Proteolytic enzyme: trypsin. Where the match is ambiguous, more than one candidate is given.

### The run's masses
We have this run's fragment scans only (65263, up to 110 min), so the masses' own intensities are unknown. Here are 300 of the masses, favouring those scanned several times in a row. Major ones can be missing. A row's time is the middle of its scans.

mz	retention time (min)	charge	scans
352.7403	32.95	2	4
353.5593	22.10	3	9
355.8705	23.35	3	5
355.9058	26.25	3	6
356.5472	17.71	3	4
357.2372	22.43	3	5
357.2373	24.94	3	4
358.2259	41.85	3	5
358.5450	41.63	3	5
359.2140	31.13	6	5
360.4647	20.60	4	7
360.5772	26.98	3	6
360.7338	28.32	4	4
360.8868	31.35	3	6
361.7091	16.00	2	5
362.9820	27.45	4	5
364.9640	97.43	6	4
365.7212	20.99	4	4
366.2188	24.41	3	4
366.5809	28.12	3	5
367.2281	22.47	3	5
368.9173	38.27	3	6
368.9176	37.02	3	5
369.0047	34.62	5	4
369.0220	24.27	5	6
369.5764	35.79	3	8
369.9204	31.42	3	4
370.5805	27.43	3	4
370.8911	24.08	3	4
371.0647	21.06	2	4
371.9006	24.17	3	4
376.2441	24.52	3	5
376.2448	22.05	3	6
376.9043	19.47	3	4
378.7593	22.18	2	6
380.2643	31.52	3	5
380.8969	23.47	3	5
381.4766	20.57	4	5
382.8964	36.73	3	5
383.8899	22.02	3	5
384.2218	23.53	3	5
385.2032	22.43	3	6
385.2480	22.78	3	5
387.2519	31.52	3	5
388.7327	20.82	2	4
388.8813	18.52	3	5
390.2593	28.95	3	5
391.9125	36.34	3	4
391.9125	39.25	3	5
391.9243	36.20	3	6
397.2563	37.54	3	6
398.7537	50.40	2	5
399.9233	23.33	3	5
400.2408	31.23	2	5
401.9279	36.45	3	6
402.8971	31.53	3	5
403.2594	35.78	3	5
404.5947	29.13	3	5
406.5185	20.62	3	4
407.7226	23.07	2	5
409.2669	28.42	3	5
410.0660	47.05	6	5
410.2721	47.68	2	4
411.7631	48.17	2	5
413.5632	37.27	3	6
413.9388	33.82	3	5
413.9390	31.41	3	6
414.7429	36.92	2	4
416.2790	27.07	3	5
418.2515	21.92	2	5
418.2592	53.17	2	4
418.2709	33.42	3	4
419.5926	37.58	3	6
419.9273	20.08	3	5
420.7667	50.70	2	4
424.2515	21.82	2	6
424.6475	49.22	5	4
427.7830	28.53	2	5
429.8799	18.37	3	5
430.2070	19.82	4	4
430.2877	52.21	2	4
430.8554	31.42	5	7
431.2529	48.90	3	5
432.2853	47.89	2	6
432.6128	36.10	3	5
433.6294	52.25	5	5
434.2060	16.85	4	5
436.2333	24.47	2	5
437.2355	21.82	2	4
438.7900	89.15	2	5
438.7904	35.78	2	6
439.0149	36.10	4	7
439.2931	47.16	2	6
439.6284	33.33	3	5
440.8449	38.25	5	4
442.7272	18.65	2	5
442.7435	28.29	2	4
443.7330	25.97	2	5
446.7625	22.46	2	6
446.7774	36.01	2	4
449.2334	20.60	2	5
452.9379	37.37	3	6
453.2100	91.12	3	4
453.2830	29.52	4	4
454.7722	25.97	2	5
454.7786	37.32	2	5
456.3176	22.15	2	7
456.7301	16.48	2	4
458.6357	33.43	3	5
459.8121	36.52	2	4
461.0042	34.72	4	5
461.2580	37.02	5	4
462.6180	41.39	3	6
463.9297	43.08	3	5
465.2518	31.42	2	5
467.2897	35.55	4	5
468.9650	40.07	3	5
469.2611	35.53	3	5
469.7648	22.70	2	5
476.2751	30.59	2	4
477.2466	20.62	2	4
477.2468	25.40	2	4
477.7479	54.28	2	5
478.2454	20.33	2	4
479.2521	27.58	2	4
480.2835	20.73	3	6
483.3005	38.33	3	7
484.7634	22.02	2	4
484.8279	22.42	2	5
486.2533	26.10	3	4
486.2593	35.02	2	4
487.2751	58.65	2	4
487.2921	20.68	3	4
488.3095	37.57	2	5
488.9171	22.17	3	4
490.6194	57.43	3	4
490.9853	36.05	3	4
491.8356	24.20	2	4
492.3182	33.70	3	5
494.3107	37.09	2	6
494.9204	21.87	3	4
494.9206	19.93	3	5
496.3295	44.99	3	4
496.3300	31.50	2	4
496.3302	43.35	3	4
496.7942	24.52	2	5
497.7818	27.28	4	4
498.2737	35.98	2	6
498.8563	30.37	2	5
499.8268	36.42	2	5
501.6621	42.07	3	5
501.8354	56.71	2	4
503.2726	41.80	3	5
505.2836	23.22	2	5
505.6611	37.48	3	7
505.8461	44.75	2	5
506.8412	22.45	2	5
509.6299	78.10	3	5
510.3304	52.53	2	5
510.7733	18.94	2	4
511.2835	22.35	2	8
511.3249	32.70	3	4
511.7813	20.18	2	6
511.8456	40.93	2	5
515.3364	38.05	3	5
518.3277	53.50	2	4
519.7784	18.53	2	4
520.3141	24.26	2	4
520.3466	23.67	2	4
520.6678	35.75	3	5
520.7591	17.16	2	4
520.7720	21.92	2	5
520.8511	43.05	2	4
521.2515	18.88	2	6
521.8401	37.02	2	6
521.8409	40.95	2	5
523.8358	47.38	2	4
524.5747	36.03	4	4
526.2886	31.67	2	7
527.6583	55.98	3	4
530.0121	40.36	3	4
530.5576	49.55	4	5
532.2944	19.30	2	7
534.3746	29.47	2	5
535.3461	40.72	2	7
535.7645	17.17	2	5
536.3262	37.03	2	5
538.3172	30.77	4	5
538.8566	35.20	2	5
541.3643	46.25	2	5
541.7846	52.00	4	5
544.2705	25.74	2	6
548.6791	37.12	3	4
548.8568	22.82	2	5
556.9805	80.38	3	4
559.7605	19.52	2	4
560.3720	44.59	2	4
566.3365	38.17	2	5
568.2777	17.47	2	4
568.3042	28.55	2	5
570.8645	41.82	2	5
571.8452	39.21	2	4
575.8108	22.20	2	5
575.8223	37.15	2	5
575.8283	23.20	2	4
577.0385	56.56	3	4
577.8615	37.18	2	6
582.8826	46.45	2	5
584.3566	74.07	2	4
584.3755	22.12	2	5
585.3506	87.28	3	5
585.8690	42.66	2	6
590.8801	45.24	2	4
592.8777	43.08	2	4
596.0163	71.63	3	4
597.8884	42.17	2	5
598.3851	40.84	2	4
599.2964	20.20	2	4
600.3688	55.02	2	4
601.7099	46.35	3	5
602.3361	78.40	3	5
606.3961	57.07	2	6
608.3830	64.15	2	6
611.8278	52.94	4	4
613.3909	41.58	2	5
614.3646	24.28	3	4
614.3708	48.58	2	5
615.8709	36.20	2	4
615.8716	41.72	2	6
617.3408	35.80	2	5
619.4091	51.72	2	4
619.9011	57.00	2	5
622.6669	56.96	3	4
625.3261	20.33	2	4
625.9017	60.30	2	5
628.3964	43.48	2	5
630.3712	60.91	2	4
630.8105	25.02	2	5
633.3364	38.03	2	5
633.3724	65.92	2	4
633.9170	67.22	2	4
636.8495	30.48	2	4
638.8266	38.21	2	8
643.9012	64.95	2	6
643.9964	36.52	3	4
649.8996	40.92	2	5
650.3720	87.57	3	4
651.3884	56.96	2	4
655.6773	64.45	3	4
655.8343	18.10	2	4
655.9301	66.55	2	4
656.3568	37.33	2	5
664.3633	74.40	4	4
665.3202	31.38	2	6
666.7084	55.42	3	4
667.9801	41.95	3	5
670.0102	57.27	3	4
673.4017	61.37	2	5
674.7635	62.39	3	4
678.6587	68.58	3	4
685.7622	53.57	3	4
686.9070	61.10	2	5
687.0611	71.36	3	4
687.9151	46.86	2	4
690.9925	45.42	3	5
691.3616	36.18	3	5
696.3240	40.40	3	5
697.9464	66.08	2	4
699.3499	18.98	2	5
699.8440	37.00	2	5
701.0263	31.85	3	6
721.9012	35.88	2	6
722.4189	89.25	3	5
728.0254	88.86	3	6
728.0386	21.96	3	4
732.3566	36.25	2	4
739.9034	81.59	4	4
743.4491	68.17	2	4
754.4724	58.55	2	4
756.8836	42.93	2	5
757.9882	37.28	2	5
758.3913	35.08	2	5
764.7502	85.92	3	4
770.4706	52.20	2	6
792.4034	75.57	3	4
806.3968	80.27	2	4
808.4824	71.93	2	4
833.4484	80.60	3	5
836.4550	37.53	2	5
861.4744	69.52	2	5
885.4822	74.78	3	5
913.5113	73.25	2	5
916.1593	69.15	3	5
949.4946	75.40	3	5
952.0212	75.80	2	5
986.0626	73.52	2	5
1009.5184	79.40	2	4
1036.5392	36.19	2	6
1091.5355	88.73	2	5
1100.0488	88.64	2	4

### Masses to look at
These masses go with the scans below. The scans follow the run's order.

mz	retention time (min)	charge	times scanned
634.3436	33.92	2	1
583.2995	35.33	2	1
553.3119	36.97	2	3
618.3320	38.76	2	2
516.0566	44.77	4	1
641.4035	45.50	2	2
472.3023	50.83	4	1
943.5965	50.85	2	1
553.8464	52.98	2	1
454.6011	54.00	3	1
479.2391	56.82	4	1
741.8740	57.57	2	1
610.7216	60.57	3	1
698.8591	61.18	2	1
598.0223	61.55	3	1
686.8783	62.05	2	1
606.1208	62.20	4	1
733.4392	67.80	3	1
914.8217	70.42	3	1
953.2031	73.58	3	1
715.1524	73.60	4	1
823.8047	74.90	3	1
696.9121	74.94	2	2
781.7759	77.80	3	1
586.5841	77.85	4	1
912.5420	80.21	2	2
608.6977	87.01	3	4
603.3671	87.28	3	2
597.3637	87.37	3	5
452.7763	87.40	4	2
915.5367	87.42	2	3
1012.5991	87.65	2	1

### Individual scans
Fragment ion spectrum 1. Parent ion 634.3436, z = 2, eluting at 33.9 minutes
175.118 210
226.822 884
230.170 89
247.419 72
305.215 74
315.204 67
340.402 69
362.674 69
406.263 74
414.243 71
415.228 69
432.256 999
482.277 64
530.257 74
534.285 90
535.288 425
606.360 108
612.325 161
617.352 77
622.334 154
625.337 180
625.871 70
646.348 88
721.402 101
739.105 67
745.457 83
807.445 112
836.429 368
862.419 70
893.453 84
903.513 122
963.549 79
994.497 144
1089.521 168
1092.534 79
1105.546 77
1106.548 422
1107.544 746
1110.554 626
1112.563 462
Interpretation: [+304.2071]-TSEVDGTVR (0.99)
Peak labels:
175.118 210 y_1
226.822 884 n/a
230.170 89 n/a
247.419 72 n/a
305.215 74 tag ion
315.204 67 n/a
340.402 69 n/a
362.674 69 n/a
406.263 74 b_1
414.243 71 y_4-H2O
415.228 69 y_4-NH3
432.256 999 y_4
482.277 64 n/a
530.257 74 y_5-NH3
534.285 90 n/a
535.288 425 n/a
606.360 108 n/a
612.325 161 n/a
617.352 77 n/a
622.334 154 b_3
625.337 180 p-H2O(2+)
625.871 70 n/a
646.348 88 y_6
721.402 101 b_4
739.105 67 n/a
745.457 83 n/a
807.445 112 n/a
836.429 368 b_5
862.419 70 y_8
893.453 84 b_6
903.513 122 n/a
963.549 79 n/a
994.497 144 b_7
1089.521 168 n/a
1092.534 79 n/a
1105.546 77 n/a
1106.548 422 n/a
1107.544 746 n/a
1110.554 626 n/a
1112.563 462 n/a

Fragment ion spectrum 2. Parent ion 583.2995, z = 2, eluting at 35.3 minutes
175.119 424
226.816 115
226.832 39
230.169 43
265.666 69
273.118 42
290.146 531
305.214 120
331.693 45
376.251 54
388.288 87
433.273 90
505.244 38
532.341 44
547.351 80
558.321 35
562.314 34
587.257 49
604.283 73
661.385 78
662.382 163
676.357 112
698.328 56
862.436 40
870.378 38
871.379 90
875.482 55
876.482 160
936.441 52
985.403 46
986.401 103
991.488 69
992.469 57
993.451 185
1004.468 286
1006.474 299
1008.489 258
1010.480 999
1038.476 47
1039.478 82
Interpretation: no peptide assigned

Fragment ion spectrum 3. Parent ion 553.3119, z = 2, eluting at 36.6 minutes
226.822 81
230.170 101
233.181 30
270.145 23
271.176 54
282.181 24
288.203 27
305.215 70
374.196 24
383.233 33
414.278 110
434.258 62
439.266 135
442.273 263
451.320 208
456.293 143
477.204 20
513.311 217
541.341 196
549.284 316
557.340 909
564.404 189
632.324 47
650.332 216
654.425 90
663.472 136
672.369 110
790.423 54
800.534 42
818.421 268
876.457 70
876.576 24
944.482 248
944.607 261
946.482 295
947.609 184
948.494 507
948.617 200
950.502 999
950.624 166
Interpretation: [+304.2071]-EDTPAIR (0.98)
Peak labels:
226.822 81 n/a
230.170 101 n/a
233.181 30 n/a
270.145 23 int(TPA)
271.176 54 y_2-NH3
282.181 24 int(PAI)
288.203 27 y_2
305.215 70 tag ion
374.196 24 n/a
383.233 33 n/a
414.278 110 n/a
434.258 62 b_1
439.266 135 y_4-NH3
442.273 263 n/a
451.320 208 n/a
456.293 143 y_4
477.204 20 n/a
513.311 217 n/a
541.341 196 n/a
549.284 316 b_2
557.340 909 y_5
564.404 189 n/a
632.324 47 b_3-H2O
650.332 216 b_3
654.425 90 n/a
663.472 136 n/a
672.369 110 y_6
790.423 54 a_5
800.534 42 n/a
818.421 268 b_5
876.457 70 n/a
876.576 24 n/a
944.482 248 n/a
944.607 261 n/a
946.482 295 n/a
947.609 184 n/a
948.494 507 n/a
948.617 200 n/a
950.502 999 n/a
950.624 166 n/a

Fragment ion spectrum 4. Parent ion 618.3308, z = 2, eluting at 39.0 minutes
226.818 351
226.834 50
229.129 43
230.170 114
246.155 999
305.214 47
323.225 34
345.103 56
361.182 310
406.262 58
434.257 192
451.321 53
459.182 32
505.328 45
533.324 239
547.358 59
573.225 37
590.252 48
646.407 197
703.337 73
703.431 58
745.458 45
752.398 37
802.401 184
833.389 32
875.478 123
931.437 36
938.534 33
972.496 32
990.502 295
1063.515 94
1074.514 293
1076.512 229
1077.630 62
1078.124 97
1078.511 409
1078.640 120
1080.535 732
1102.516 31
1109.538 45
Interpretation: [+304.2071]-EVIGGDDAR (0.99)
Peak labels:
226.818 351 n/a
226.834 50 n/a
229.129 43 y_2-NH3
230.170 114 n/a
246.155 999 y_2
305.214 47 tag ion
323.225 34 n/a
345.103 56 int(GGDD)
361.182 310 y_3
406.262 58 a_1
434.257 192 b_1
451.321 53 n/a
459.182 32 y_4-NH3
505.328 45 a_2
533.324 239 b_2
547.358 59 n/a
573.225 37 y_6-NH3
590.252 48 y_6
646.407 197 b_3
703.337 73 y_7
703.431 58 b_4
745.458 45 n/a
752.398 37 n/a
802.401 184 y_8
833.389 32 n/a
875.478 123 b_6
931.437 36 n/a
938.534 33 n/a
972.496 32 b_7-H2O
990.502 295 b_7
1063.515 94 n/a
1074.514 293 n/a
1076.512 229 n/a
1077.630 62 n/a
1078.124 97 n/a
1078.511 409 n/a
1078.640 120 n/a
1080.535 732 n/a
1102.516 31 n/a
1109.538 45 n/a

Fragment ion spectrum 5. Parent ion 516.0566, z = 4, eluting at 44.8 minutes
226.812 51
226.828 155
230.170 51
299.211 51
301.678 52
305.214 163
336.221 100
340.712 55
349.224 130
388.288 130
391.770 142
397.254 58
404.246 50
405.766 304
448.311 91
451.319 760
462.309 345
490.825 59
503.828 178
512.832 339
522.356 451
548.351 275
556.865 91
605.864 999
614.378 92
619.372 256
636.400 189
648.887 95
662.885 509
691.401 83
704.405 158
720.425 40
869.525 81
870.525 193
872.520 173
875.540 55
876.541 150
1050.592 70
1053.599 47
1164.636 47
Interpretation: [+304.2071]-RVHLITADNTNAK[+304.2071] (0.99)
Peak labels:
226.812 51 n/a
226.828 155 n/a
230.170 51 n/a
299.211 51 n/a
301.678 52 n/a
305.214 163 tag ion
336.221 100 n/a
340.712 55 b_3-NH3(2+)
349.224 130 b_3(2+)
388.288 130 n/a
391.770 142 n/a
397.254 58 b_4-NH3(2+)
404.246 50 b_8(3+)
405.766 304 b_4(2+)
448.311 91 n/a
451.319 760 y_1
462.309 345 b_5(2+)
490.825 59 n/a
503.828 178 b_6-H2O(2+)
512.832 339 b_6(2+)
522.356 451 y_2
548.351 275 b_7(2+)
556.865 91 n/a
605.864 999 b_8(2+)
614.378 92 n/a
619.372 256 y_3-NH3
636.400 189 y_3
648.887 95 n/a
662.885 509 b_9(2+)
691.401 83 n/a
704.405 158 b_10-H2O(2+)
720.425 40 y_4-NH3
869.525 81 n/a
870.525 193 n/a
872.520 173 n/a
875.540 55 n/a
876.541 150 n/a
1050.592 70 n/a
1053.599 47 n/a
1164.636 47 n/a

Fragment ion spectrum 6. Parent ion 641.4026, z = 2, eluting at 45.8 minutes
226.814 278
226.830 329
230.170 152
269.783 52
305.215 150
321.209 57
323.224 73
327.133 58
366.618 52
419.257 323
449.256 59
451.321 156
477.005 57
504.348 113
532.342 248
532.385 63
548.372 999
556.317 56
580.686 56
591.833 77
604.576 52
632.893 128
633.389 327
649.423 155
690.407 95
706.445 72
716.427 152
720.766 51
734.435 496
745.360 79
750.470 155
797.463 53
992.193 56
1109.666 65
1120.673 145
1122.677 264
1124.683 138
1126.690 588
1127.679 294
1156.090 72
Interpretation: none found

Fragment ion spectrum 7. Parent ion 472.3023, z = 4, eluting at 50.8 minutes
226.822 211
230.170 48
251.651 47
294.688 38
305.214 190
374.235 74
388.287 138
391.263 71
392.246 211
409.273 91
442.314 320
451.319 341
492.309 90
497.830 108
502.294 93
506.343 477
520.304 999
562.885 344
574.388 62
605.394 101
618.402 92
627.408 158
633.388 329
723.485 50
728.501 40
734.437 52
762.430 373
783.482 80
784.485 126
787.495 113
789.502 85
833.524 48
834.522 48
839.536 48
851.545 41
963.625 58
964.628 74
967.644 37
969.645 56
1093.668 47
Interpretation: [+304.2071]-SQIEIQK[+304.2071]K[+304.2071] (0.99)
Peak labels:
226.822 211 n/a
230.170 48 n/a
251.651 47 n/a
294.688 38 n/a
305.214 190 tag ion
374.235 74 n/a
388.287 138 n/a
391.263 71 n/a
392.246 211 b_1
409.273 91 n/a
442.314 320 y_2(2+)
451.319 341 y_1
492.309 90 a_2
497.830 108 y_3-NH3(2+)
502.294 93 b_2-H2O
506.343 477 y_3(2+)
520.304 999 b_2
562.885 344 y_4(2+)
574.388 62 n/a
605.394 101 a_3
618.402 92 y_5-H2O(2+)
627.408 158 y_5(2+)
633.388 329 b_3
723.485 50 n/a
728.501 40 n/a
734.437 52 a_4
762.430 373 b_4
783.482 80 n/a
784.485 126 n/a
787.495 113 n/a
789.502 85 n/a
833.524 48 n/a
834.522 48 n/a
839.536 48 n/a
851.545 41 n/a
963.625 58 n/a
964.628 74 n/a
967.644 37 n/a
969.645 56 n/a
1093.668 47 n/a

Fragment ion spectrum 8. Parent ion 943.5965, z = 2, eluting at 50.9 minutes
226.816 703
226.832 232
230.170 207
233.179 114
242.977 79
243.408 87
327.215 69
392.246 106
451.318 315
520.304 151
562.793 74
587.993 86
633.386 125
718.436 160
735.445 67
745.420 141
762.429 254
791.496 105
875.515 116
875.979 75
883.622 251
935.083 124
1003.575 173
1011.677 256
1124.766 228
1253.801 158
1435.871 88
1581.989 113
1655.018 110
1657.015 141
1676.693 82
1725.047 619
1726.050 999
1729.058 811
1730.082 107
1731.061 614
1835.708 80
Same neutral mass as scan 7, in a different charge state and at about the same time. The peaks in common include that scan's b_1, b_2, b_3, b_4 and y_1.
Interpretation: [+304.2071]-SQIEIQK[+304.2071]K[+304.2071] (0.99)
Peak labels:
226.816 703 n/a
226.832 232 n/a
230.170 207 n/a
233.179 114 n/a
242.977 79 n/a
243.408 87 n/a
327.215 69 n/a
392.246 106 b_1
451.318 315 y_1
520.304 151 b_2
562.793 74 n/a
587.993 86 n/a
633.386 125 b_3
718.436 160 b_7(2+)
735.445 67 n/a
745.420 141 n/a
762.429 254 b_4
791.496 105 n/a
875.515 116 b_5
875.979 75 n/a
883.622 251 y_2
935.083 124 p-NH3(2+)
1003.575 173 b_6
1011.677 256 y_3
1124.766 228 y_4
1253.801 158 y_5
1435.871 88 b_7
1581.989 113 n/a
1655.018 110 n/a
1657.015 141 n/a
1676.693 82 n/a
1725.047 619 n/a
1726.050 999 n/a
1729.058 811 n/a
1730.082 107 n/a
1731.061 614 n/a
1835.708 80 n/a

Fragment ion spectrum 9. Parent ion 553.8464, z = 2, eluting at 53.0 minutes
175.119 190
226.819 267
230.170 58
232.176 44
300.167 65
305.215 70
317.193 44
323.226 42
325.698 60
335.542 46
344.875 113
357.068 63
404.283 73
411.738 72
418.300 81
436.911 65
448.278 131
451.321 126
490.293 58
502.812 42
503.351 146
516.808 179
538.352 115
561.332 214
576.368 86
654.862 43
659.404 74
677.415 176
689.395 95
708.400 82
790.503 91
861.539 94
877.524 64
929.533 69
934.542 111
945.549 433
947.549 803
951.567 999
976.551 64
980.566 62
Interpretation: [+304.2071]-LSATLAAR (0.99)
Peak labels:
175.119 190 y_1
226.819 267 n/a
230.170 58 n/a
232.176 44 n/a
300.167 65 y_3-NH3
305.215 70 tag ion
317.193 44 y_3
323.226 42 n/a
325.698 60 n/a
335.542 46 n/a
344.875 113 n/a
357.068 63 n/a
404.283 73 n/a
411.738 72 n/a
418.300 81 b_1
436.911 65 n/a
448.278 131 n/a
451.321 126 n/a
490.293 58 n/a
502.812 42 n/a
503.351 146 n/a
516.808 179 n/a
538.352 115 n/a
561.332 214 n/a
576.368 86 b_3
654.862 43 n/a
659.404 74 b_4-H2O
677.415 176 b_4
689.395 95 y_7
708.400 82 n/a
790.503 91 b_5
861.539 94 b_6
877.524 64 n/a
929.533 69 n/a
934.542 111 n/a
945.549 433 n/a
947.549 803 n/a
951.567 999 n/a
976.551 64 n/a
980.566 62 n/a

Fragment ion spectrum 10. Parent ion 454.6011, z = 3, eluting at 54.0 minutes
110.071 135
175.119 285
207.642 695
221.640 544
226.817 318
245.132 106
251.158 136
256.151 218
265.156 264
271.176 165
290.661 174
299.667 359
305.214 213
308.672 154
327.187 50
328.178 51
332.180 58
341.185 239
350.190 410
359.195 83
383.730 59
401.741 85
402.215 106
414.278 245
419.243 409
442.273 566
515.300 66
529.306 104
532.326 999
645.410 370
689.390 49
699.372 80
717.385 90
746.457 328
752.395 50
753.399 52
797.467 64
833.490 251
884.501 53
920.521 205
Interpretation: [+304.2071]-HSSTILMIR (0.99)
Peak labels:
110.071 135 H immonium
175.119 285 y_1
207.642 695 n/a
221.640 544 b_1(2+)
226.817 318 n/a
245.132 106 int(LM)
251.158 136 n/a
256.151 218 b_2-H2O(2+)
265.156 264 b_2(2+)
271.176 165 y_2-NH3
290.661 174 n/a
299.667 359 b_3-H2O(2+)
305.214 213 tag ion
308.672 154 b_3(2+)
327.187 50 n/a
328.178 51 n/a
332.180 58 n/a
341.185 239 n/a
350.190 410 b_4-H2O(2+)
359.195 83 b_4(2+)
383.730 59 n/a
401.741 85 n/a
402.215 106 y_3-NH3
414.278 245 a_1
419.243 409 y_3
442.273 566 b_1
515.300 66 y_4-NH3
529.306 104 b_2
532.326 999 y_4
645.410 370 y_5
689.390 49 a_4
699.372 80 b_4-H2O
717.385 90 b_4
746.457 328 y_6
752.395 50 n/a
753.399 52 n/a
797.467 64 n/a
833.490 251 y_7
884.501 53 n/a
920.521 205 y_8

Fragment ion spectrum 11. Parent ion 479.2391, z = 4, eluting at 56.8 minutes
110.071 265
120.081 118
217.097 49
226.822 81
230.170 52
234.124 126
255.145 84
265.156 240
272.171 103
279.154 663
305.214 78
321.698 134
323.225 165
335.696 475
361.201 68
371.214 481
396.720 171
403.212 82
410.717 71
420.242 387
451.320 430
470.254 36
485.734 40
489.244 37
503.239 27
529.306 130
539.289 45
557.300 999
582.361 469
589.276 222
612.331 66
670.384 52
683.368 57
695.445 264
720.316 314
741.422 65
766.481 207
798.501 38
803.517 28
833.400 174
Interpretation: [+304.2071]-NFASYGHLMGEMPR (0.90)
Peak labels:
110.071 265 H immonium
120.081 118 F immonium
217.097 49 n/a
226.822 81 n/a
230.170 52 n/a
234.124 126 n/a
255.145 84 y_2-NH3
265.156 240 n/a
272.171 103 y_2
279.154 663 n/a
305.214 78 tag ion
321.698 134 n/a
323.225 165 n/a
335.696 475 n/a
361.201 68 n/a
371.214 481 n/a
396.720 171 n/a
403.212 82 y_3
410.717 71 n/a
420.242 387 n/a
451.320 430 n/a
470.254 36 n/a
485.734 40 y_8(2+)
489.244 37 n/a
503.239 27 n/a
529.306 130 n/a
539.289 45 n/a
557.300 999 n/a
582.361 469 n/a
589.276 222 y_5
612.331 66 n/a
670.384 52 n/a
683.368 57 n/a
695.445 264 n/a
720.316 314 y_6
741.422 65 n/a
766.481 207 n/a
798.501 38 n/a
803.517 28 n/a
833.400 174 y_7
Likely interfering peptide: [+304.2071]-DHLALMK[+304.2071] (3+, m/z 479.29): y_1 451.320, b_2 557.300, y_2 582.361, b_3 670.384, y_3 695.445, b_4 741.422, y_4 766.481

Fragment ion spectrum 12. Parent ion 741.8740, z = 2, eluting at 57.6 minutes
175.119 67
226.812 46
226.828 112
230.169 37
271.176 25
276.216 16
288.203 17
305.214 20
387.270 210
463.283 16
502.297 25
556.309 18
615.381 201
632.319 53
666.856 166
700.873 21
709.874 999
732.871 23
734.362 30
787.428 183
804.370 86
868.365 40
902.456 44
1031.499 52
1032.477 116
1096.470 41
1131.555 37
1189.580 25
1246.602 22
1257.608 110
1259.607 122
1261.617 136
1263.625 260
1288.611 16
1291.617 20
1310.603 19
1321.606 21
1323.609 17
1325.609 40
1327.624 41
Interpretation: [+304.2071]-M[+15.9949]EDGDLDVLR (0.99)
Peak labels:
175.119 67 y_1
226.812 46 n/a
226.828 112 n/a
230.169 37 n/a
271.176 25 y_2-NH3
276.216 16 n/a
288.203 17 y_2
305.214 20 tag ion
387.270 210 y_3
463.283 16 n/a
502.297 25 y_4
556.309 18 n/a
615.381 201 y_5
632.319 53 b_3-CH4SO
666.856 166 n/a
700.873 21 n/a
709.874 999 p-CH4SO(2+)
732.871 23 p-H2O(2+)
734.362 30 n/a
787.428 183 y_7
804.370 86 b_5-CH4SO
868.365 40 b_5
902.456 44 y_8
1031.499 52 y_9
1032.477 116 b_7-CH4SO
1096.470 41 b_7
1131.555 37 n/a
1189.580 25 n/a
1246.602 22 n/a
1257.608 110 n/a
1259.607 122 n/a
1261.617 136 n/a
1263.625 260 n/a
1288.611 16 n/a
1291.617 20 n/a
1310.603 19 n/a
1321.606 21 n/a
1323.609 17 n/a
1325.609 40 n/a
1327.624 41 n/a

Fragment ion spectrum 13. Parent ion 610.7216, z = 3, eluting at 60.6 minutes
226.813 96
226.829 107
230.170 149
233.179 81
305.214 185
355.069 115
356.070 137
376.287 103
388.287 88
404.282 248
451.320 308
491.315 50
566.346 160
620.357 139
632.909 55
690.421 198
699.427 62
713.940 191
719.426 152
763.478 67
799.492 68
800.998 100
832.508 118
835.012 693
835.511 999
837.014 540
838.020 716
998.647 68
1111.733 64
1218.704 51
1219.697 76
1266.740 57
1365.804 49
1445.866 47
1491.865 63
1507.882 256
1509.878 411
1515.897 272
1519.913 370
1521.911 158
Interpretation: [+304.2071]-VSEVLK[+304.2071]DK[+304.2071] (0.99)
Peak labels:
226.813 96 n/a
226.829 107 n/a
230.170 149 n/a
233.179 81 n/a
305.214 185 tag ion
355.069 115 n/a
356.070 137 n/a
376.287 103 a_1
388.287 88 n/a
404.282 248 b_1
451.320 308 y_1
491.315 50 b_2
566.346 160 y_2
620.357 139 b_3
632.909 55 b_6(2+)
690.421 198 b_7(2+)
699.427 62 n/a
713.940 191 y_7(2+)
719.426 152 b_4
763.478 67 n/a
799.492 68 n/a
800.998 100 n/a
832.508 118 b_5
835.012 693 n/a
835.511 999 n/a
837.014 540 n/a
838.020 716 n/a
998.647 68 y_3
1111.733 64 y_4
1218.704 51 n/a
1219.697 76 n/a
1266.740 57 n/a
1365.804 49 n/a
1445.866 47 n/a
1491.865 63 n/a
1507.882 256 n/a
1509.878 411 n/a
1515.897 272 n/a
1519.913 370 n/a
1521.911 158 n/a

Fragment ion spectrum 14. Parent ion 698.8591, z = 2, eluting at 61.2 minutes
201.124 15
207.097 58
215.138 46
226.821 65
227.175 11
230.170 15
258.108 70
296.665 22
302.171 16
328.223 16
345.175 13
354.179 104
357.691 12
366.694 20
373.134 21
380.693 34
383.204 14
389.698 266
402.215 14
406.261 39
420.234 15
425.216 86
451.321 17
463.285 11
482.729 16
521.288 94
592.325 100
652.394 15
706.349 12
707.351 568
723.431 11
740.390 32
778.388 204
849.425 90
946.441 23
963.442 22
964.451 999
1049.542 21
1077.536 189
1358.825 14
Interpretation: [+304.2071]-TDADAADLITS (0.99)
Peak labels:
201.124 15 n/a
207.097 58 y_2
215.138 46 int(IT)
226.821 65 n/a
227.175 11 int(LI)
230.170 15 n/a
258.108 70 int(ADA)
296.665 22 n/a
302.171 16 y_3-H2O
328.223 16 int(LIT)
345.175 13 n/a
354.179 104 n/a
357.691 12 n/a
366.694 20 n/a
373.134 21 int(DADA)
380.693 34 n/a
383.204 14 n/a
389.698 266 n/a
402.215 14 n/a
406.261 39 b_1
420.234 15 n/a
425.216 86 n/a
451.321 17 n/a
463.285 11 n/a
482.729 16 n/a
521.288 94 b_2
592.325 100 b_3
652.394 15 n/a
706.349 12 n/a
707.351 568 b_4
723.431 11 n/a
740.390 32 n/a
778.388 204 b_5
849.425 90 b_6
946.441 23 b_7-H2O
963.442 22 n/a
964.451 999 b_7
1049.542 21 a_8
1077.536 189 b_8
1358.825 14 n/a

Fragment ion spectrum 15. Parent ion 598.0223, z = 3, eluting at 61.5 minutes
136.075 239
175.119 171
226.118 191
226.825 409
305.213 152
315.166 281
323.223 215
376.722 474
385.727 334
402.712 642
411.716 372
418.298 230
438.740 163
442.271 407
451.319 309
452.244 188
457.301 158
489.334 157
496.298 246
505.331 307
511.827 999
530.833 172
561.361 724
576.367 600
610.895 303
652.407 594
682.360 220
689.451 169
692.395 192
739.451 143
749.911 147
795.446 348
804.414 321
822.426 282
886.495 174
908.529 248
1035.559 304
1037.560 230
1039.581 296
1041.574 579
Interpretation: [+304.2071]-HLGGTIILADAHIR via the M+1 peak (0.99)
Peak labels:
136.075 239 n/a
175.119 171 y_1
226.118 191 n/a
226.825 409 n/a
305.213 152 tag ion
315.166 281 n/a
323.223 215 n/a
376.722 474 b_5-H2O(2+)
385.727 334 b_5(2+)
402.712 642 n/a
411.716 372 n/a
418.298 230 n/a
438.740 163 n/a
442.271 407 b_1
451.319 309 n/a
452.244 188 n/a
457.301 158 n/a
489.334 157 n/a
496.298 246 y_4
505.331 307 n/a
511.827 999 n/a
530.833 172 n/a
561.361 724 n/a
576.367 600 n/a
610.895 303 n/a
652.407 594 n/a
682.360 220 y_6
689.451 169 n/a
692.395 192 n/a
739.451 143 n/a
749.911 147 n/a
795.446 348 y_7
804.414 321 n/a
822.426 282 n/a
886.495 174 n/a
908.529 248 y_8
1035.559 304 n/a
1037.560 230 n/a
1039.581 296 n/a
1041.574 579 n/a

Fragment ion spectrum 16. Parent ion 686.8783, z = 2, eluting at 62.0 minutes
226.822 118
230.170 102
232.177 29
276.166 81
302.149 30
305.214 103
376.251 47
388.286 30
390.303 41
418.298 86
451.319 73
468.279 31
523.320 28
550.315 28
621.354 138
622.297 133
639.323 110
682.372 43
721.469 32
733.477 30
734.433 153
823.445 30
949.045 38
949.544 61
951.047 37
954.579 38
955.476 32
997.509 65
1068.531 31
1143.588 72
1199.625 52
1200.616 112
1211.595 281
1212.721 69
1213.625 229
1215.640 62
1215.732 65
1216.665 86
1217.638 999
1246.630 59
Interpretation: [+304.2071]-ASSAIPGFYR (0.90)
Peak labels:
226.822 118 n/a
230.170 102 n/a
232.177 29 n/a
276.166 81 n/a
302.149 30 n/a
305.214 103 tag ion
376.251 47 b_1
388.286 30 n/a
390.303 41 n/a
418.298 86 n/a
451.319 73 n/a
468.279 31 n/a
523.320 28 n/a
550.315 28 b_3
621.354 138 b_4
622.297 133 y_5-NH3
639.323 110 y_5
682.372 43 n/a
721.469 32 n/a
733.477 30 n/a
734.433 153 b_5
823.445 30 y_7
949.045 38 n/a
949.544 61 n/a
951.047 37 n/a
954.579 38 n/a
955.476 32 n/a
997.509 65 y_9
1068.531 31 n/a
1143.588 72 n/a
1199.625 52 n/a
1200.616 112 n/a
1211.595 281 n/a
1212.721 69 n/a
1213.625 229 n/a
1215.640 62 n/a
1215.732 65 n/a
1216.665 86 n/a
1217.638 999 n/a
1246.630 59 n/a

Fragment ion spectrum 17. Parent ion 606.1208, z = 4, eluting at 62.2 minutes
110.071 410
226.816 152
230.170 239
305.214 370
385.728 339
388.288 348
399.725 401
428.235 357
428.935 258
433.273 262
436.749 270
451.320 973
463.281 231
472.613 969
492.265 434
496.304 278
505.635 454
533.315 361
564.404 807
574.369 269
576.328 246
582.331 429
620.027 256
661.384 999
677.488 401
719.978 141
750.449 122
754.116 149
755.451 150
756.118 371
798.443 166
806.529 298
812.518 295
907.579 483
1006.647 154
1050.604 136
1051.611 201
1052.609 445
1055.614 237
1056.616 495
Interpretation: [+304.2071]-QLDHGQK[+304.2071]VTELLK[+304.2071] (0.99)
Peak labels:
110.071 410 H immonium
226.816 152 n/a
230.170 239 n/a
305.214 370 tag ion
385.728 339 n/a
388.288 348 n/a
399.725 401 b_4(2+)
428.235 357 b_5(2+)
428.935 258 n/a
433.273 262 b_1
436.749 270 n/a
451.320 973 y_1
463.281 231 n/a
472.613 969 b_7(3+)
492.265 434 b_6(2+)
496.304 278 n/a
505.635 454 b_8(3+)
533.315 361 n/a
564.404 807 y_2
574.369 269 n/a
576.328 246 n/a
582.331 429 b_10(3+)
620.027 256 b_11(3+)
661.384 999 b_3
677.488 401 y_3
719.978 141 y_7(2+)
750.449 122 n/a
754.116 149 n/a
755.451 150 int(HGQK[+304.2071])
756.118 371 n/a
798.443 166 b_4
806.529 298 y_4
812.518 295 y_9(2+)
907.579 483 y_5
1006.647 154 y_6
1050.604 136 n/a
1051.611 201 n/a
1052.609 445 n/a
1055.614 237 n/a
1056.616 495 n/a

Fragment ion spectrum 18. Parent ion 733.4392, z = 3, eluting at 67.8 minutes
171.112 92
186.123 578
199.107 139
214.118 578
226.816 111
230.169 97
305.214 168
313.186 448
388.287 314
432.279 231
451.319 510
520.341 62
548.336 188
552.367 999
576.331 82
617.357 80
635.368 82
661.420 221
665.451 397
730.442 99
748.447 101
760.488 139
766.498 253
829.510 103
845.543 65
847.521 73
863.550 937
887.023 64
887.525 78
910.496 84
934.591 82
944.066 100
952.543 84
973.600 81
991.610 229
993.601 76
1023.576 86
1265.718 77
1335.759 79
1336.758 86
Interpretation: NVVLDK[+304.2071]SFGAPTITK[+304.2071] (0.99)
Peak labels:
171.112 92 int(PT-CO)
186.123 578 a_2
199.107 139 int(PT)
214.118 578 b_2
226.816 111 n/a
230.169 97 n/a
305.214 168 tag ion
313.186 448 b_3
388.287 314 n/a
432.279 231 y_5(2+)
451.319 510 y_1
520.341 62 int(K[+304.2071]S)
548.336 188 int(DK[+304.2071])
552.367 999 y_2
576.331 82 n/a
617.357 80 int(DK[+304.2071]S-H2O)
635.368 82 int(DK[+304.2071]S)
661.420 221 int(LDK[+304.2071])
665.451 397 y_3
730.442 99 n/a
748.447 101 int(LDK[+304.2071]S)
760.488 139 int(VLDK[+304.2071])
766.498 253 y_4
829.510 103 y_10(2+)
845.543 65 y_5-H2O
847.521 73 n/a
863.550 937 y_5
887.023 64 y_11(2+)
887.525 78 y_11(2+) isotope
910.496 84 n/a
934.591 82 y_6
944.066 100 n/a
952.543 84 n/a
973.600 81 b_6
991.610 229 y_7
993.601 76 n/a
1023.576 86 n/a
1265.718 77 n/a
1335.759 79 b_10
1336.758 86 b_10 isotope

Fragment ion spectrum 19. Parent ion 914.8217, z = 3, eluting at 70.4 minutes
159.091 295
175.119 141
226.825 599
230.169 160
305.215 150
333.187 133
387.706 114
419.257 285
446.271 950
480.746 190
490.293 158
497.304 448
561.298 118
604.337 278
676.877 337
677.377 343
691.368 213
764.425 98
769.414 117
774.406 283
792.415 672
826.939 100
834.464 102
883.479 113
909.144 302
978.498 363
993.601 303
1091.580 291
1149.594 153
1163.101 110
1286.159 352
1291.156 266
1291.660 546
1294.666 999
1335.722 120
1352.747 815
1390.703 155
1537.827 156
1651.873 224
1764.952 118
Interpretation: [+304.2071]-NANSTWLNGQPFDK[+304.2071]DLSAR (0.99)
Peak labels:
159.091 295 W immonium
175.119 141 y_1
226.825 599 n/a
230.169 160 n/a
305.215 150 tag ion
333.187 133 y_3
387.706 114 n/a
419.257 285 b_1
446.271 950 y_4
480.746 190 n/a
490.293 158 b_2
497.304 448 y_6(2+)
561.298 118 y_5
604.337 278 b_3
676.877 337 y_9(2+)
677.377 343 y_9(2+) isotope
691.368 213 b_4
764.425 98 a_5
769.414 117 y_11(2+)
774.406 283 b_5-H2O
792.415 672 b_5
826.939 100 n/a
834.464 102 n/a
883.479 113 n/a
909.144 302 p-NH3(3+)
978.498 363 b_6
993.601 303 y_6
1091.580 291 b_7
1149.594 153 n/a
1163.101 110 n/a
1286.159 352 n/a
1291.156 266 n/a
1291.660 546 n/a
1294.666 999 n/a
1335.722 120 y_9-NH3
1352.747 815 y_9
1390.703 155 b_10
1537.827 156 y_11
1651.873 224 y_12
1764.952 118 y_13

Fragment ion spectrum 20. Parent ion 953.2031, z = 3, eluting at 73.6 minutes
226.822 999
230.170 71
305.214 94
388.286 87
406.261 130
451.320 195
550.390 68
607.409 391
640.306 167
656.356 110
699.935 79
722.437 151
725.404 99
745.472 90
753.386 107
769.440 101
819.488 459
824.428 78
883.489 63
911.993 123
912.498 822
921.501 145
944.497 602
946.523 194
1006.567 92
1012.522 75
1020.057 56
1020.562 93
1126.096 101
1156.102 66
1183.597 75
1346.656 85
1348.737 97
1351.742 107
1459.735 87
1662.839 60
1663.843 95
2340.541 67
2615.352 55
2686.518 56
Interpretation: [+304.2071]-TYSINEGNYIK[+304.2071]FPN[+0.9840]GVK[+304.2071] (0.99)
Peak labels:
226.822 999 n/a
230.170 71 n/a
305.214 94 tag ion
388.286 87 n/a
406.261 130 b_1
451.320 195 y_1
550.390 68 y_2
607.409 391 y_3
640.306 167 n/a
656.356 110 b_3
699.935 79 y_7(2+)
722.437 151 y_4
725.404 99 n/a
745.472 90 n/a
753.386 107 n/a
769.440 101 b_4
819.488 459 y_5
824.428 78 n/a
883.489 63 b_5
911.993 123 n/a
912.498 822 n/a
921.501 145 n/a
944.497 602 n/a
946.523 194 b_11(2+)
1006.567 92 n/a
1012.522 75 b_6
1020.057 56 b_12(2+)
1020.562 93 b_12(2+) isotope
1126.096 101 b_14(2+)
1156.102 66 n/a
1183.597 75 b_8
1346.656 85 b_9
1348.737 97 n/a
1351.742 107 n/a
1459.735 87 b_10
1662.839 60 n/a
1663.843 95 n/a
2340.541 67 n/a
2615.352 55 n/a
2686.518 56 n/a

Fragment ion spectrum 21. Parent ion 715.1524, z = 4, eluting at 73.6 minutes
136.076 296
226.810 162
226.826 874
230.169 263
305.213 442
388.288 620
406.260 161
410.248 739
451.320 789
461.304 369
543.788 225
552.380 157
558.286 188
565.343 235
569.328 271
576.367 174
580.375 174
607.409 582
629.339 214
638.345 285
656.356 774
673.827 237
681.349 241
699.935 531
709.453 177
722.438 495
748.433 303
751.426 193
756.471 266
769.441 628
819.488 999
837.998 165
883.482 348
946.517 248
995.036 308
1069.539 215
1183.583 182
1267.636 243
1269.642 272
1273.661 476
The same neutral mass as scan 20, in a different charge state and at about the same time. Shared peaks include scan 20's b_5, b_8, b_11(2+), y_1, y_3, y_4, y_5 and y_7(2+).
Interpretation: [+304.2071]-TYSINEGNYIK[+304.2071]FPN[+0.9840]GVK[+304.2071] (0.99)
Peak labels:
136.076 296 Y immonium
226.810 162 n/a
226.826 874 n/a
230.169 263 n/a
305.213 442 tag ion
388.288 620 n/a
406.260 161 b_1
410.248 739 y_5(2+)
451.320 789 y_1
461.304 369 n/a
543.788 225 n/a
552.380 157 int(K[+304.2071]F-CO)
558.286 188 n/a
565.343 235 n/a
569.328 271 b_2
576.367 174 n/a
580.375 174 int(K[+304.2071]F)
607.409 582 y_3
629.339 214 n/a
638.345 285 b_3-H2O
656.356 774 b_3
673.827 237 n/a
681.349 241 n/a
699.935 531 y_7(2+)
709.453 177 int(YIK[+304.2071])
722.438 495 y_4
748.433 303 n/a
751.426 193 b_4-H2O
756.471 266 y_8(2+)
769.441 628 b_4
819.488 999 y_5
837.998 165 y_9(2+)
883.482 348 b_5
946.517 248 b_11(2+)
995.036 308 n/a
1069.539 215 b_7
1183.583 182 b_8
1267.636 243 n/a
1269.642 272 n/a
1273.661 476 n/a

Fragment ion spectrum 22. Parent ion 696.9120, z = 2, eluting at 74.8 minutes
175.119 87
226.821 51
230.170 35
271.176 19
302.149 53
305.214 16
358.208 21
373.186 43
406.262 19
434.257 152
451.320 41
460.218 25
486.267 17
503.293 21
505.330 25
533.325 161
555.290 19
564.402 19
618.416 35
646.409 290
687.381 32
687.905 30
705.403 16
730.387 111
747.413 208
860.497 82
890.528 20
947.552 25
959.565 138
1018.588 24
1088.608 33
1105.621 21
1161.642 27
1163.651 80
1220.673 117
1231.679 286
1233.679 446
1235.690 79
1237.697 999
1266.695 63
Interpretation: [+304.2071]-EVIPFGASLR (0.99)
Peak labels:
175.119 87 y_1
226.821 51 n/a
230.170 35 n/a
271.176 19 y_2-NH3
302.149 53 int(PFG)
305.214 16 tag ion
358.208 21 y_3-NH3
373.186 43 int(PFGA)
406.262 19 a_1
434.257 152 b_1
451.320 41 n/a
460.218 25 int(PFGAS)
486.267 17 y_5-NH3
503.293 21 y_5
505.330 25 a_2
533.325 161 b_2
555.290 19 n/a
564.402 19 n/a
618.416 35 a_3
646.409 290 b_3
687.381 32 n/a
687.905 30 p-H2O(2+)
705.403 16 n/a
730.387 111 y_7-NH3
747.413 208 y_7
860.497 82 y_8
890.528 20 b_5
947.552 25 b_6
959.565 138 y_9
1018.588 24 b_7
1088.608 33 n/a
1105.621 21 b_8
1161.642 27 n/a
1163.651 80 n/a
1220.673 117 n/a
1231.679 286 n/a
1233.679 446 n/a
1235.690 79 n/a
1237.697 999 n/a
1266.695 63 n/a

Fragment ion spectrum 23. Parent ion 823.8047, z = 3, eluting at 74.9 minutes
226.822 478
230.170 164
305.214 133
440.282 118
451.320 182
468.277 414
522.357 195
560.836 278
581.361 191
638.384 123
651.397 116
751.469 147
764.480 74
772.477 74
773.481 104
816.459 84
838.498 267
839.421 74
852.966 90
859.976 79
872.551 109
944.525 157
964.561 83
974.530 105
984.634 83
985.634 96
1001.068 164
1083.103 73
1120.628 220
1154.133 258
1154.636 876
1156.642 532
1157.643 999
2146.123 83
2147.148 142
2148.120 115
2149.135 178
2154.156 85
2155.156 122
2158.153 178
Interpretation: [+304.2071]-YLGLSPNALDRAEIEAK[+304.2071] via the M+1 peak (0.99)
Peak labels:
226.822 478 n/a
230.170 164 n/a
305.214 133 tag ion
440.282 118 a_1
451.320 182 y_1
468.277 414 b_1
522.357 195 y_2
560.836 278 y_7(2+)
581.361 191 b_2
638.384 123 b_3
651.397 116 y_3
751.469 147 b_4
764.480 74 y_4
772.477 74 n/a
773.481 104 n/a
816.459 84 n/a
838.498 267 b_5
839.421 74 n/a
852.966 90 b_13(2+)
859.976 79 n/a
872.551 109 n/a
944.525 157 y_15(2+)
964.561 83 y_6
974.530 105 n/a
984.634 83 n/a
985.634 96 n/a
1001.068 164 y_16(2+)
1083.103 73 n/a
1120.628 220 b_8
1154.133 258 n/a
1154.636 876 n/a
1156.642 532 n/a
1157.643 999 n/a
2146.123 83 n/a
2147.148 142 n/a
2148.120 115 n/a
2149.135 178 n/a
2154.156 85 n/a
2155.156 122 n/a
2158.153 178 n/a

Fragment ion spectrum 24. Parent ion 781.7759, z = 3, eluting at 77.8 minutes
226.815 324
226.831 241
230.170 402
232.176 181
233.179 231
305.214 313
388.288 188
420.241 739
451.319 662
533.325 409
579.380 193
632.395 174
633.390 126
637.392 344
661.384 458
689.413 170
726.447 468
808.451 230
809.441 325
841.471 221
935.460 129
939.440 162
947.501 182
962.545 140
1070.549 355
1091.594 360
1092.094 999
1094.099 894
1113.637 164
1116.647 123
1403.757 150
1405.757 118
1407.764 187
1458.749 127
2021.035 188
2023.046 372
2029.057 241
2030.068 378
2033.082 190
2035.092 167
Interpretation: [+304.2071]-DIQFFDK[+304.2071]DFQK[+304.2071] (0.99)
Peak labels:
226.815 324 n/a
226.831 241 n/a
230.170 402 n/a
232.176 181 n/a
233.179 231 n/a
305.214 313 tag ion
388.288 188 n/a
420.241 739 b_1
451.319 662 y_1
533.325 409 b_2
579.380 193 y_2
632.395 174 n/a
633.390 126 a_3
637.392 344 y_5(2+)
661.384 458 b_3
689.413 170 n/a
726.447 468 y_3
808.451 230 b_4
809.441 325 b_8(2+)
841.471 221 y_4
935.460 129 n/a
939.440 162 n/a
947.501 182 n/a
962.545 140 y_10(2+)
1070.549 355 b_6
1091.594 360 n/a
1092.094 999 n/a
1094.099 894 n/a
1113.637 164 n/a
1116.647 123 n/a
1403.757 150 n/a
1405.757 118 n/a
1407.764 187 n/a
1458.749 127 n/a
2021.035 188 n/a
2023.046 372 n/a
2029.057 241 n/a
2030.068 378 n/a
2033.082 190 n/a
2035.092 167 n/a

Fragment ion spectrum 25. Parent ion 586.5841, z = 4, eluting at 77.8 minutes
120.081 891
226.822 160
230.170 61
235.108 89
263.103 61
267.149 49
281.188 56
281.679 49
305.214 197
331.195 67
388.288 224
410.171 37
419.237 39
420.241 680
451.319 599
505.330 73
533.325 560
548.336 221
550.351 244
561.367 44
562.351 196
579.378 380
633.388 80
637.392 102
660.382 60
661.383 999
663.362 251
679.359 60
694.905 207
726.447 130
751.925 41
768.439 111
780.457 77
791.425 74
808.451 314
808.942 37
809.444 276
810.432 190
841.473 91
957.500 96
The same neutral mass as scan 24, at another charge and at about the same time. Recurring here: that scan's b_3, b_4, b_8(2+), y_1, y_2, y_3, y_4 and y_5(2+).
Interpretation: [+304.2071]-DIQFFDK[+304.2071]DFQK[+304.2071] (0.99)
Peak labels:
120.081 891 F immonium
226.822 160 n/a
230.170 61 n/a
235.108 89 int(FD-CO)
263.103 61 int(FD)
267.149 49 n/a
281.188 56 n/a
281.679 49 y_2-NH3(2+)
305.214 197 tag ion
331.195 67 n/a
388.288 224 n/a
410.171 37 int(FFD)
419.237 39 n/a
420.241 680 b_1
451.319 599 y_1
505.330 73 a_2
533.325 560 b_2
548.336 221 int(DK[+304.2071])
550.351 244 n/a
561.367 44 y_2-H2O
562.351 196 y_2-NH3
579.378 380 y_2
633.388 80 a_3
637.392 102 y_5(2+)
660.382 60 n/a
661.383 999 b_3
663.362 251 int(DK[+304.2071]D)
679.359 60 n/a
694.905 207 y_6(2+)
726.447 130 y_3
751.925 41 b_7(2+)
768.439 111 y_7(2+)
780.457 77 a_4
791.425 74 b_4-NH3
808.451 314 b_4
808.942 37 n/a
809.444 276 b_8(2+)
810.432 190 int(FDK[+304.2071]D)
841.473 91 y_4
957.500 96 n/a

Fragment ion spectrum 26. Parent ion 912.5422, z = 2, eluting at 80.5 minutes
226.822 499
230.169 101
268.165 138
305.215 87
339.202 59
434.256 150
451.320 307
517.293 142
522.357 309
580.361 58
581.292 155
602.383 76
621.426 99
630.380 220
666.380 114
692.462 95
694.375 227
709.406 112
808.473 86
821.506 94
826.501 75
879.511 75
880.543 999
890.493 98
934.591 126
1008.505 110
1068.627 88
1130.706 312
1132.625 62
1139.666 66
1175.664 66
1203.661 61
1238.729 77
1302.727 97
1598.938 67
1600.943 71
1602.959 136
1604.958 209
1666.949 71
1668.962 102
Interpretation: [+304.2071]-EM[+15.9949]LPVLEAVAK[+304.2071] (0.99)
Peak labels:
226.822 499 n/a
230.169 101 n/a
268.165 138 n/a
305.215 87 tag ion
339.202 59 n/a
434.256 150 b_1
451.320 307 y_1
517.293 142 b_2-CH4SO
522.357 309 y_2
580.361 58 n/a
581.292 155 b_2
602.383 76 n/a
621.426 99 y_3
630.380 220 b_3-CH4SO
666.380 114 a_3
692.462 95 y_4
694.375 227 b_3
709.406 112 n/a
808.473 86 n/a
821.506 94 y_5
826.501 75 b_5-CH4SO
879.511 75 n/a
880.543 999 p-CH4SO(2+)
890.493 98 b_5
934.591 126 y_6
1008.505 110 n/a
1068.627 88 b_7-CH4SO
1130.706 312 y_8
1132.625 62 b_7
1139.666 66 b_8-CH4SO
1175.664 66 a_8
1203.661 61 b_8
1238.729 77 b_9-CH4SO
1302.727 97 b_9
1598.938 67 n/a
1600.943 71 n/a
1602.959 136 n/a
1604.958 209 n/a
1666.949 71 n/a
1668.962 102 n/a

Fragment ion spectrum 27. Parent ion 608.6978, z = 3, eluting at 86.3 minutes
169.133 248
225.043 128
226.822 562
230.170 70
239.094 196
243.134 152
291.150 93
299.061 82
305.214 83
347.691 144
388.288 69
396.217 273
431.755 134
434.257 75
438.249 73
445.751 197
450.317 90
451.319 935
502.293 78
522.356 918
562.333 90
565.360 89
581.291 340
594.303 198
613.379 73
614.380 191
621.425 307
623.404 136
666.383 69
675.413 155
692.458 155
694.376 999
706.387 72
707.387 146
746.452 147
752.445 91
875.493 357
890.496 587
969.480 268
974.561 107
The same neutral mass as scan 26, in a different charge state, but 6 min later. Recurring here: scan 26's b_1, b_2, b_3, b_5, y_1, y_2, y_3 and y_4.
Interpretation: [+304.2071]-EM[+15.9949]LPVLEAVAK[+304.2071] (0.99)
Peak labels:
169.133 248 n/a
225.043 128 n/a
226.822 562 n/a
230.170 70 n/a
239.094 196 n/a
243.134 152 int(LE)
291.150 93 n/a
299.061 82 n/a
305.214 83 tag ion
347.691 144 n/a
388.288 69 n/a
396.217 273 n/a
431.755 134 n/a
434.257 75 b_1
438.249 73 n/a
445.751 197 n/a
450.317 90 n/a
451.319 935 y_1
502.293 78 n/a
522.356 918 y_2
562.333 90 n/a
565.360 89 n/a
581.291 340 b_2
594.303 198 n/a
613.379 73 n/a
614.380 191 n/a
621.425 307 y_3
623.404 136 n/a
666.383 69 a_3
675.413 155 n/a
692.458 155 y_4
694.376 999 b_3
706.387 72 n/a
707.387 146 n/a
746.452 147 n/a
752.445 91 n/a
875.493 357 n/a
890.496 587 b_5
969.480 268 n/a
974.561 107 n/a
Likely interfering peptide: [+304.2071]-WALAEVVETAK[+304.2071] (3+, m/z 609.03): b_2 562.333, y_3 623.404, b_3 675.413, b_4 746.452, y_4 752.445, b_5 875.493, b_6 974.561

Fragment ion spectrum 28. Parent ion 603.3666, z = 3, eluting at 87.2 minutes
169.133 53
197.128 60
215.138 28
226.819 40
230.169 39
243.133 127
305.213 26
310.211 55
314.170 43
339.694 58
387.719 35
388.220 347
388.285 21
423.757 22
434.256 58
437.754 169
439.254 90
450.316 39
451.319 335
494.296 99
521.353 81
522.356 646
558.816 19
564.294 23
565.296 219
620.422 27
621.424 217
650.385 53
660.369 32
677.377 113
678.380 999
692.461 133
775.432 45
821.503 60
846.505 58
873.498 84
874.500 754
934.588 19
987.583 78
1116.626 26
Compared with scan 26, this peptide measures about 15.99 Da lighter. The peaks in common include that scan's b_1, y_1, y_2, y_3, y_4, y_5 and y_6. Shifted by that mass: scan 26's b_2 to 565.296, b_3 to 678.380, b_5 to 874.500, b_7 to 1116.626.
Interpretation: [+304.2071]-EMLPVLEAVAK[+304.2071] (0.99)
Peak labels:
169.133 53 int(PV-CO)
197.128 60 int(PV)
215.138 28 int(LE-CO)
226.819 40 n/a
230.169 39 n/a
243.133 127 int(LE)
305.213 26 tag ion
310.211 55 int(LPV)
314.170 43 int(LEA)
339.694 58 n/a
387.719 35 n/a
388.220 347 n/a
388.285 21 n/a
423.757 22 n/a
434.256 58 b_1
437.754 169 n/a
439.254 90 int(PVLE)
450.316 39 n/a
451.319 335 y_1
494.296 99 n/a
521.353 81 n/a
522.356 646 y_2
558.816 19 n/a
564.294 23 n/a
565.296 219 b_2
620.422 27 n/a
621.424 217 y_3
650.385 53 a_3
660.369 32 b_3-H2O
677.377 113 n/a
678.380 999 b_3
692.461 133 y_4
775.432 45 b_4
821.503 60 y_5
846.505 58 a_5
873.498 84 n/a
874.500 754 b_5
934.588 19 y_6
987.583 78 b_6
1116.626 26 b_7

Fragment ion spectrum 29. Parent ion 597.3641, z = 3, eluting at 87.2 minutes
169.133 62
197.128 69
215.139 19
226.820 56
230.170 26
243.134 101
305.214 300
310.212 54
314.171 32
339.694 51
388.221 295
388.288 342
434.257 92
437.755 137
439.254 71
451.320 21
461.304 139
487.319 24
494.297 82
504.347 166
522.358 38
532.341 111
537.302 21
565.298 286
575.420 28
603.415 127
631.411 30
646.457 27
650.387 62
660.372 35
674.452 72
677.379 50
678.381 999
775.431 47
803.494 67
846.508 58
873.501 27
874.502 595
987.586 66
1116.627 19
Interpretation: none found

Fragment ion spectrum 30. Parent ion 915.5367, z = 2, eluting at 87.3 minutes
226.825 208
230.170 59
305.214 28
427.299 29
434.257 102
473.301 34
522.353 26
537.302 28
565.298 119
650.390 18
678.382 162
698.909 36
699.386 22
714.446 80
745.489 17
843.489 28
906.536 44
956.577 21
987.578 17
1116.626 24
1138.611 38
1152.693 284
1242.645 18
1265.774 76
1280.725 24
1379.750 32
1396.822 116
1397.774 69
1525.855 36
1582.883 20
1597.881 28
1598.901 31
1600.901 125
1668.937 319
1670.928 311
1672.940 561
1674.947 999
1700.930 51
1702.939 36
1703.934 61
Compared with scan 28, this peptide measures about 21.98 Da heavier. Shared peaks include scan 28's b_1, b_2, b_3, b_6 and y_2. Moved by the same mass: scan 28's b_7 to 1138.611, y_5 to 843.489, y_6 to 956.577.
Interpretation: [+304.2071]-EMLPVLEAVAK[+304.2071] plus a sodium ion in place of a proton (+21.982 Da), site not determined (0.90)
Peak labels:
226.825 208 n/a
230.170 59 n/a
305.214 28 tag ion
427.299 29 n/a
434.257 102 b_1
473.301 34 n/a
522.353 26 y_2
537.302 28 a_2
565.298 119 b_2
650.390 18 a_3
678.382 162 b_3
698.909 36 y_10(2+)
699.386 22 n/a
714.446 80 n/a
745.489 17 n/a
843.489 28 y_5
906.536 44 p-H2O(2+)
956.577 21 y_6
987.578 17 b_6
1116.626 24 n/a
1138.611 38 b_7
1152.693 284 y_8
1242.645 18 n/a
1265.774 76 y_9
1280.725 24 n/a
1379.750 32 b_10
1396.822 116 y_10
1397.774 69 n/a
1525.855 36 n/a
1582.883 20 n/a
1597.881 28 n/a
1598.901 31 n/a
1600.901 125 n/a
1668.937 319 n/a
1670.928 311 n/a
1672.940 561 n/a
1674.947 999 n/a
1700.930 51 n/a
1702.939 36 n/a
1703.934 61 n/a

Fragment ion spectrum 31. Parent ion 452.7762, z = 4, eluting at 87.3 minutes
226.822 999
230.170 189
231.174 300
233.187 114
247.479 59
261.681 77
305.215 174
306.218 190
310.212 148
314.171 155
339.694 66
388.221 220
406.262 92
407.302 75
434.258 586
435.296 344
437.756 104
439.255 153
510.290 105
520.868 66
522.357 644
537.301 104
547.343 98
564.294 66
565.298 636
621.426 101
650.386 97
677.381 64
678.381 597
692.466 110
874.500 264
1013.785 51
Same neutral mass as scan 28, at another charge and at about the same time. Shared peaks include scan 28's b_1, b_2, b_3, b_5, y_2, y_3 and y_4.
Interpretation: [+304.2071]-EMLPVLEAVAK[+304.2071] (0.99)
Peak labels:
226.822 999 n/a
230.170 189 n/a
231.174 300 n/a
233.187 114 n/a
247.479 59 n/a
261.681 77 y_2(2+)
305.215 174 tag ion
306.218 190 n/a
310.212 148 int(LPV)
314.171 155 int(LEA)
339.694 66 n/a
388.221 220 n/a
406.262 92 a_1
407.302 75 n/a
434.258 586 b_1
435.296 344 n/a
437.756 104 n/a
439.255 153 int(PVLE)
510.290 105 int(PVLEA)
520.868 66 n/a
522.357 644 y_2
537.301 104 a_2
547.343 98 n/a
564.294 66 n/a
565.298 636 b_2
621.426 101 y_3
650.386 97 a_3
677.381 64 n/a
678.381 597 b_3
692.466 110 y_4
874.500 264 b_5
1013.785 51 n/a

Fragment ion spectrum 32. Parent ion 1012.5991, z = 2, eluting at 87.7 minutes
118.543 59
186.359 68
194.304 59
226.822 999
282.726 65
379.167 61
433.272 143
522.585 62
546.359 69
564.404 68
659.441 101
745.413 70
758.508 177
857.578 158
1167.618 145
Interpretation: [+304.2071]-QLLVVPFDEDLK[+304.2071] (0.99)
Peak labels:
118.543 59 n/a
186.359 68 n/a
194.304 59 n/a
226.822 999 n/a
282.726 65 n/a
379.167 61 n/a
433.272 143 b_1
522.585 62 n/a
546.359 69 b_2
564.404 68 y_2
659.441 101 b_3
745.413 70 n/a
758.508 177 b_4
857.578 158 b_5
1167.618 145 y_7

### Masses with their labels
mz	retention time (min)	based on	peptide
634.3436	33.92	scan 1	[+304.2071]-TSEVDGTVR
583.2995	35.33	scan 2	unassigned
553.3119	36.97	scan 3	[+304.2071]-EDTPAIR
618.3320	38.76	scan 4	[+304.2071]-EVIGGDDAR
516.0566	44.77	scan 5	[+304.2071]-RVHLITADNTNAK[+304.2071]
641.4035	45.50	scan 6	unassigned
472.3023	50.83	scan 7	[+304.2071]-SQIEIQK[+304.2071]K[+304.2071]
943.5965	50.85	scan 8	[+304.2071]-SQIEIQK[+304.2071]K[+304.2071]
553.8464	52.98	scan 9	[+304.2071]-LSATLAAR
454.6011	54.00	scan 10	[+304.2071]-HSSTILMIR
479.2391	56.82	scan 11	[+304.2071]-NFASYGHLMGEMPR
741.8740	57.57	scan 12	[+304.2071]-M[+15.9949]EDGDLDVLR
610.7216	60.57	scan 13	[+304.2071]-VSEVLK[+304.2071]DK[+304.2071]
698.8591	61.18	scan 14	[+304.2071]-TDADAADLITS
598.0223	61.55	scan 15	[+304.2071]-HLGGTIILADAHIR via the M+1 peak
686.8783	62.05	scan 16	[+304.2071]-ASSAIPGFYR
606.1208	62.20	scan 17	[+304.2071]-QLDHGQK[+304.2071]VTELLK[+304.2071]
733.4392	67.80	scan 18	NVVLDK[+304.2071]SFGAPTITK[+304.2071]
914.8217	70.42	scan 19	[+304.2071]-NANSTWLNGQPFDK[+304.2071]DLSAR
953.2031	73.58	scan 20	[+304.2071]-TYSINEGNYIK[+304.2071]FPN[+0.9840]GVK[+304.2071]
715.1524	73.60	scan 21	[+304.2071]-TYSINEGNYIK[+304.2071]FPN[+0.9840]GVK[+304.2071]
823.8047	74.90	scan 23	[+304.2071]-YLGLSPNALDRAEIEAK[+304.2071] via the M+1 peak
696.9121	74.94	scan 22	[+304.2071]-EVIPFGASLR
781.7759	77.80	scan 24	[+304.2071]-DIQFFDK[+304.2071]DFQK[+304.2071]
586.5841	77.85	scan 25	[+304.2071]-DIQFFDK[+304.2071]DFQK[+304.2071]
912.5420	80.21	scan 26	[+304.2071]-EM[+15.9949]LPVLEAVAK[+304.2071]
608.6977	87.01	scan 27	[+304.2071]-EM[+15.9949]LPVLEAVAK[+304.2071]
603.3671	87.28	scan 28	[+304.2071]-EMLPVLEAVAK[+304.2071]
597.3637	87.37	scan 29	unassigned
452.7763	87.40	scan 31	[+304.2071]-EMLPVLEAVAK[+304.2071]
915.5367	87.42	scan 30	[+304.2071]-EMLPVLEAVAK[+304.2071] and a sodium ion in place of a proton (+21.982 Da), position not fixed by the fragments
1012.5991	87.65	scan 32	[+304.2071]-QLLVVPFDEDLK[+304.2071]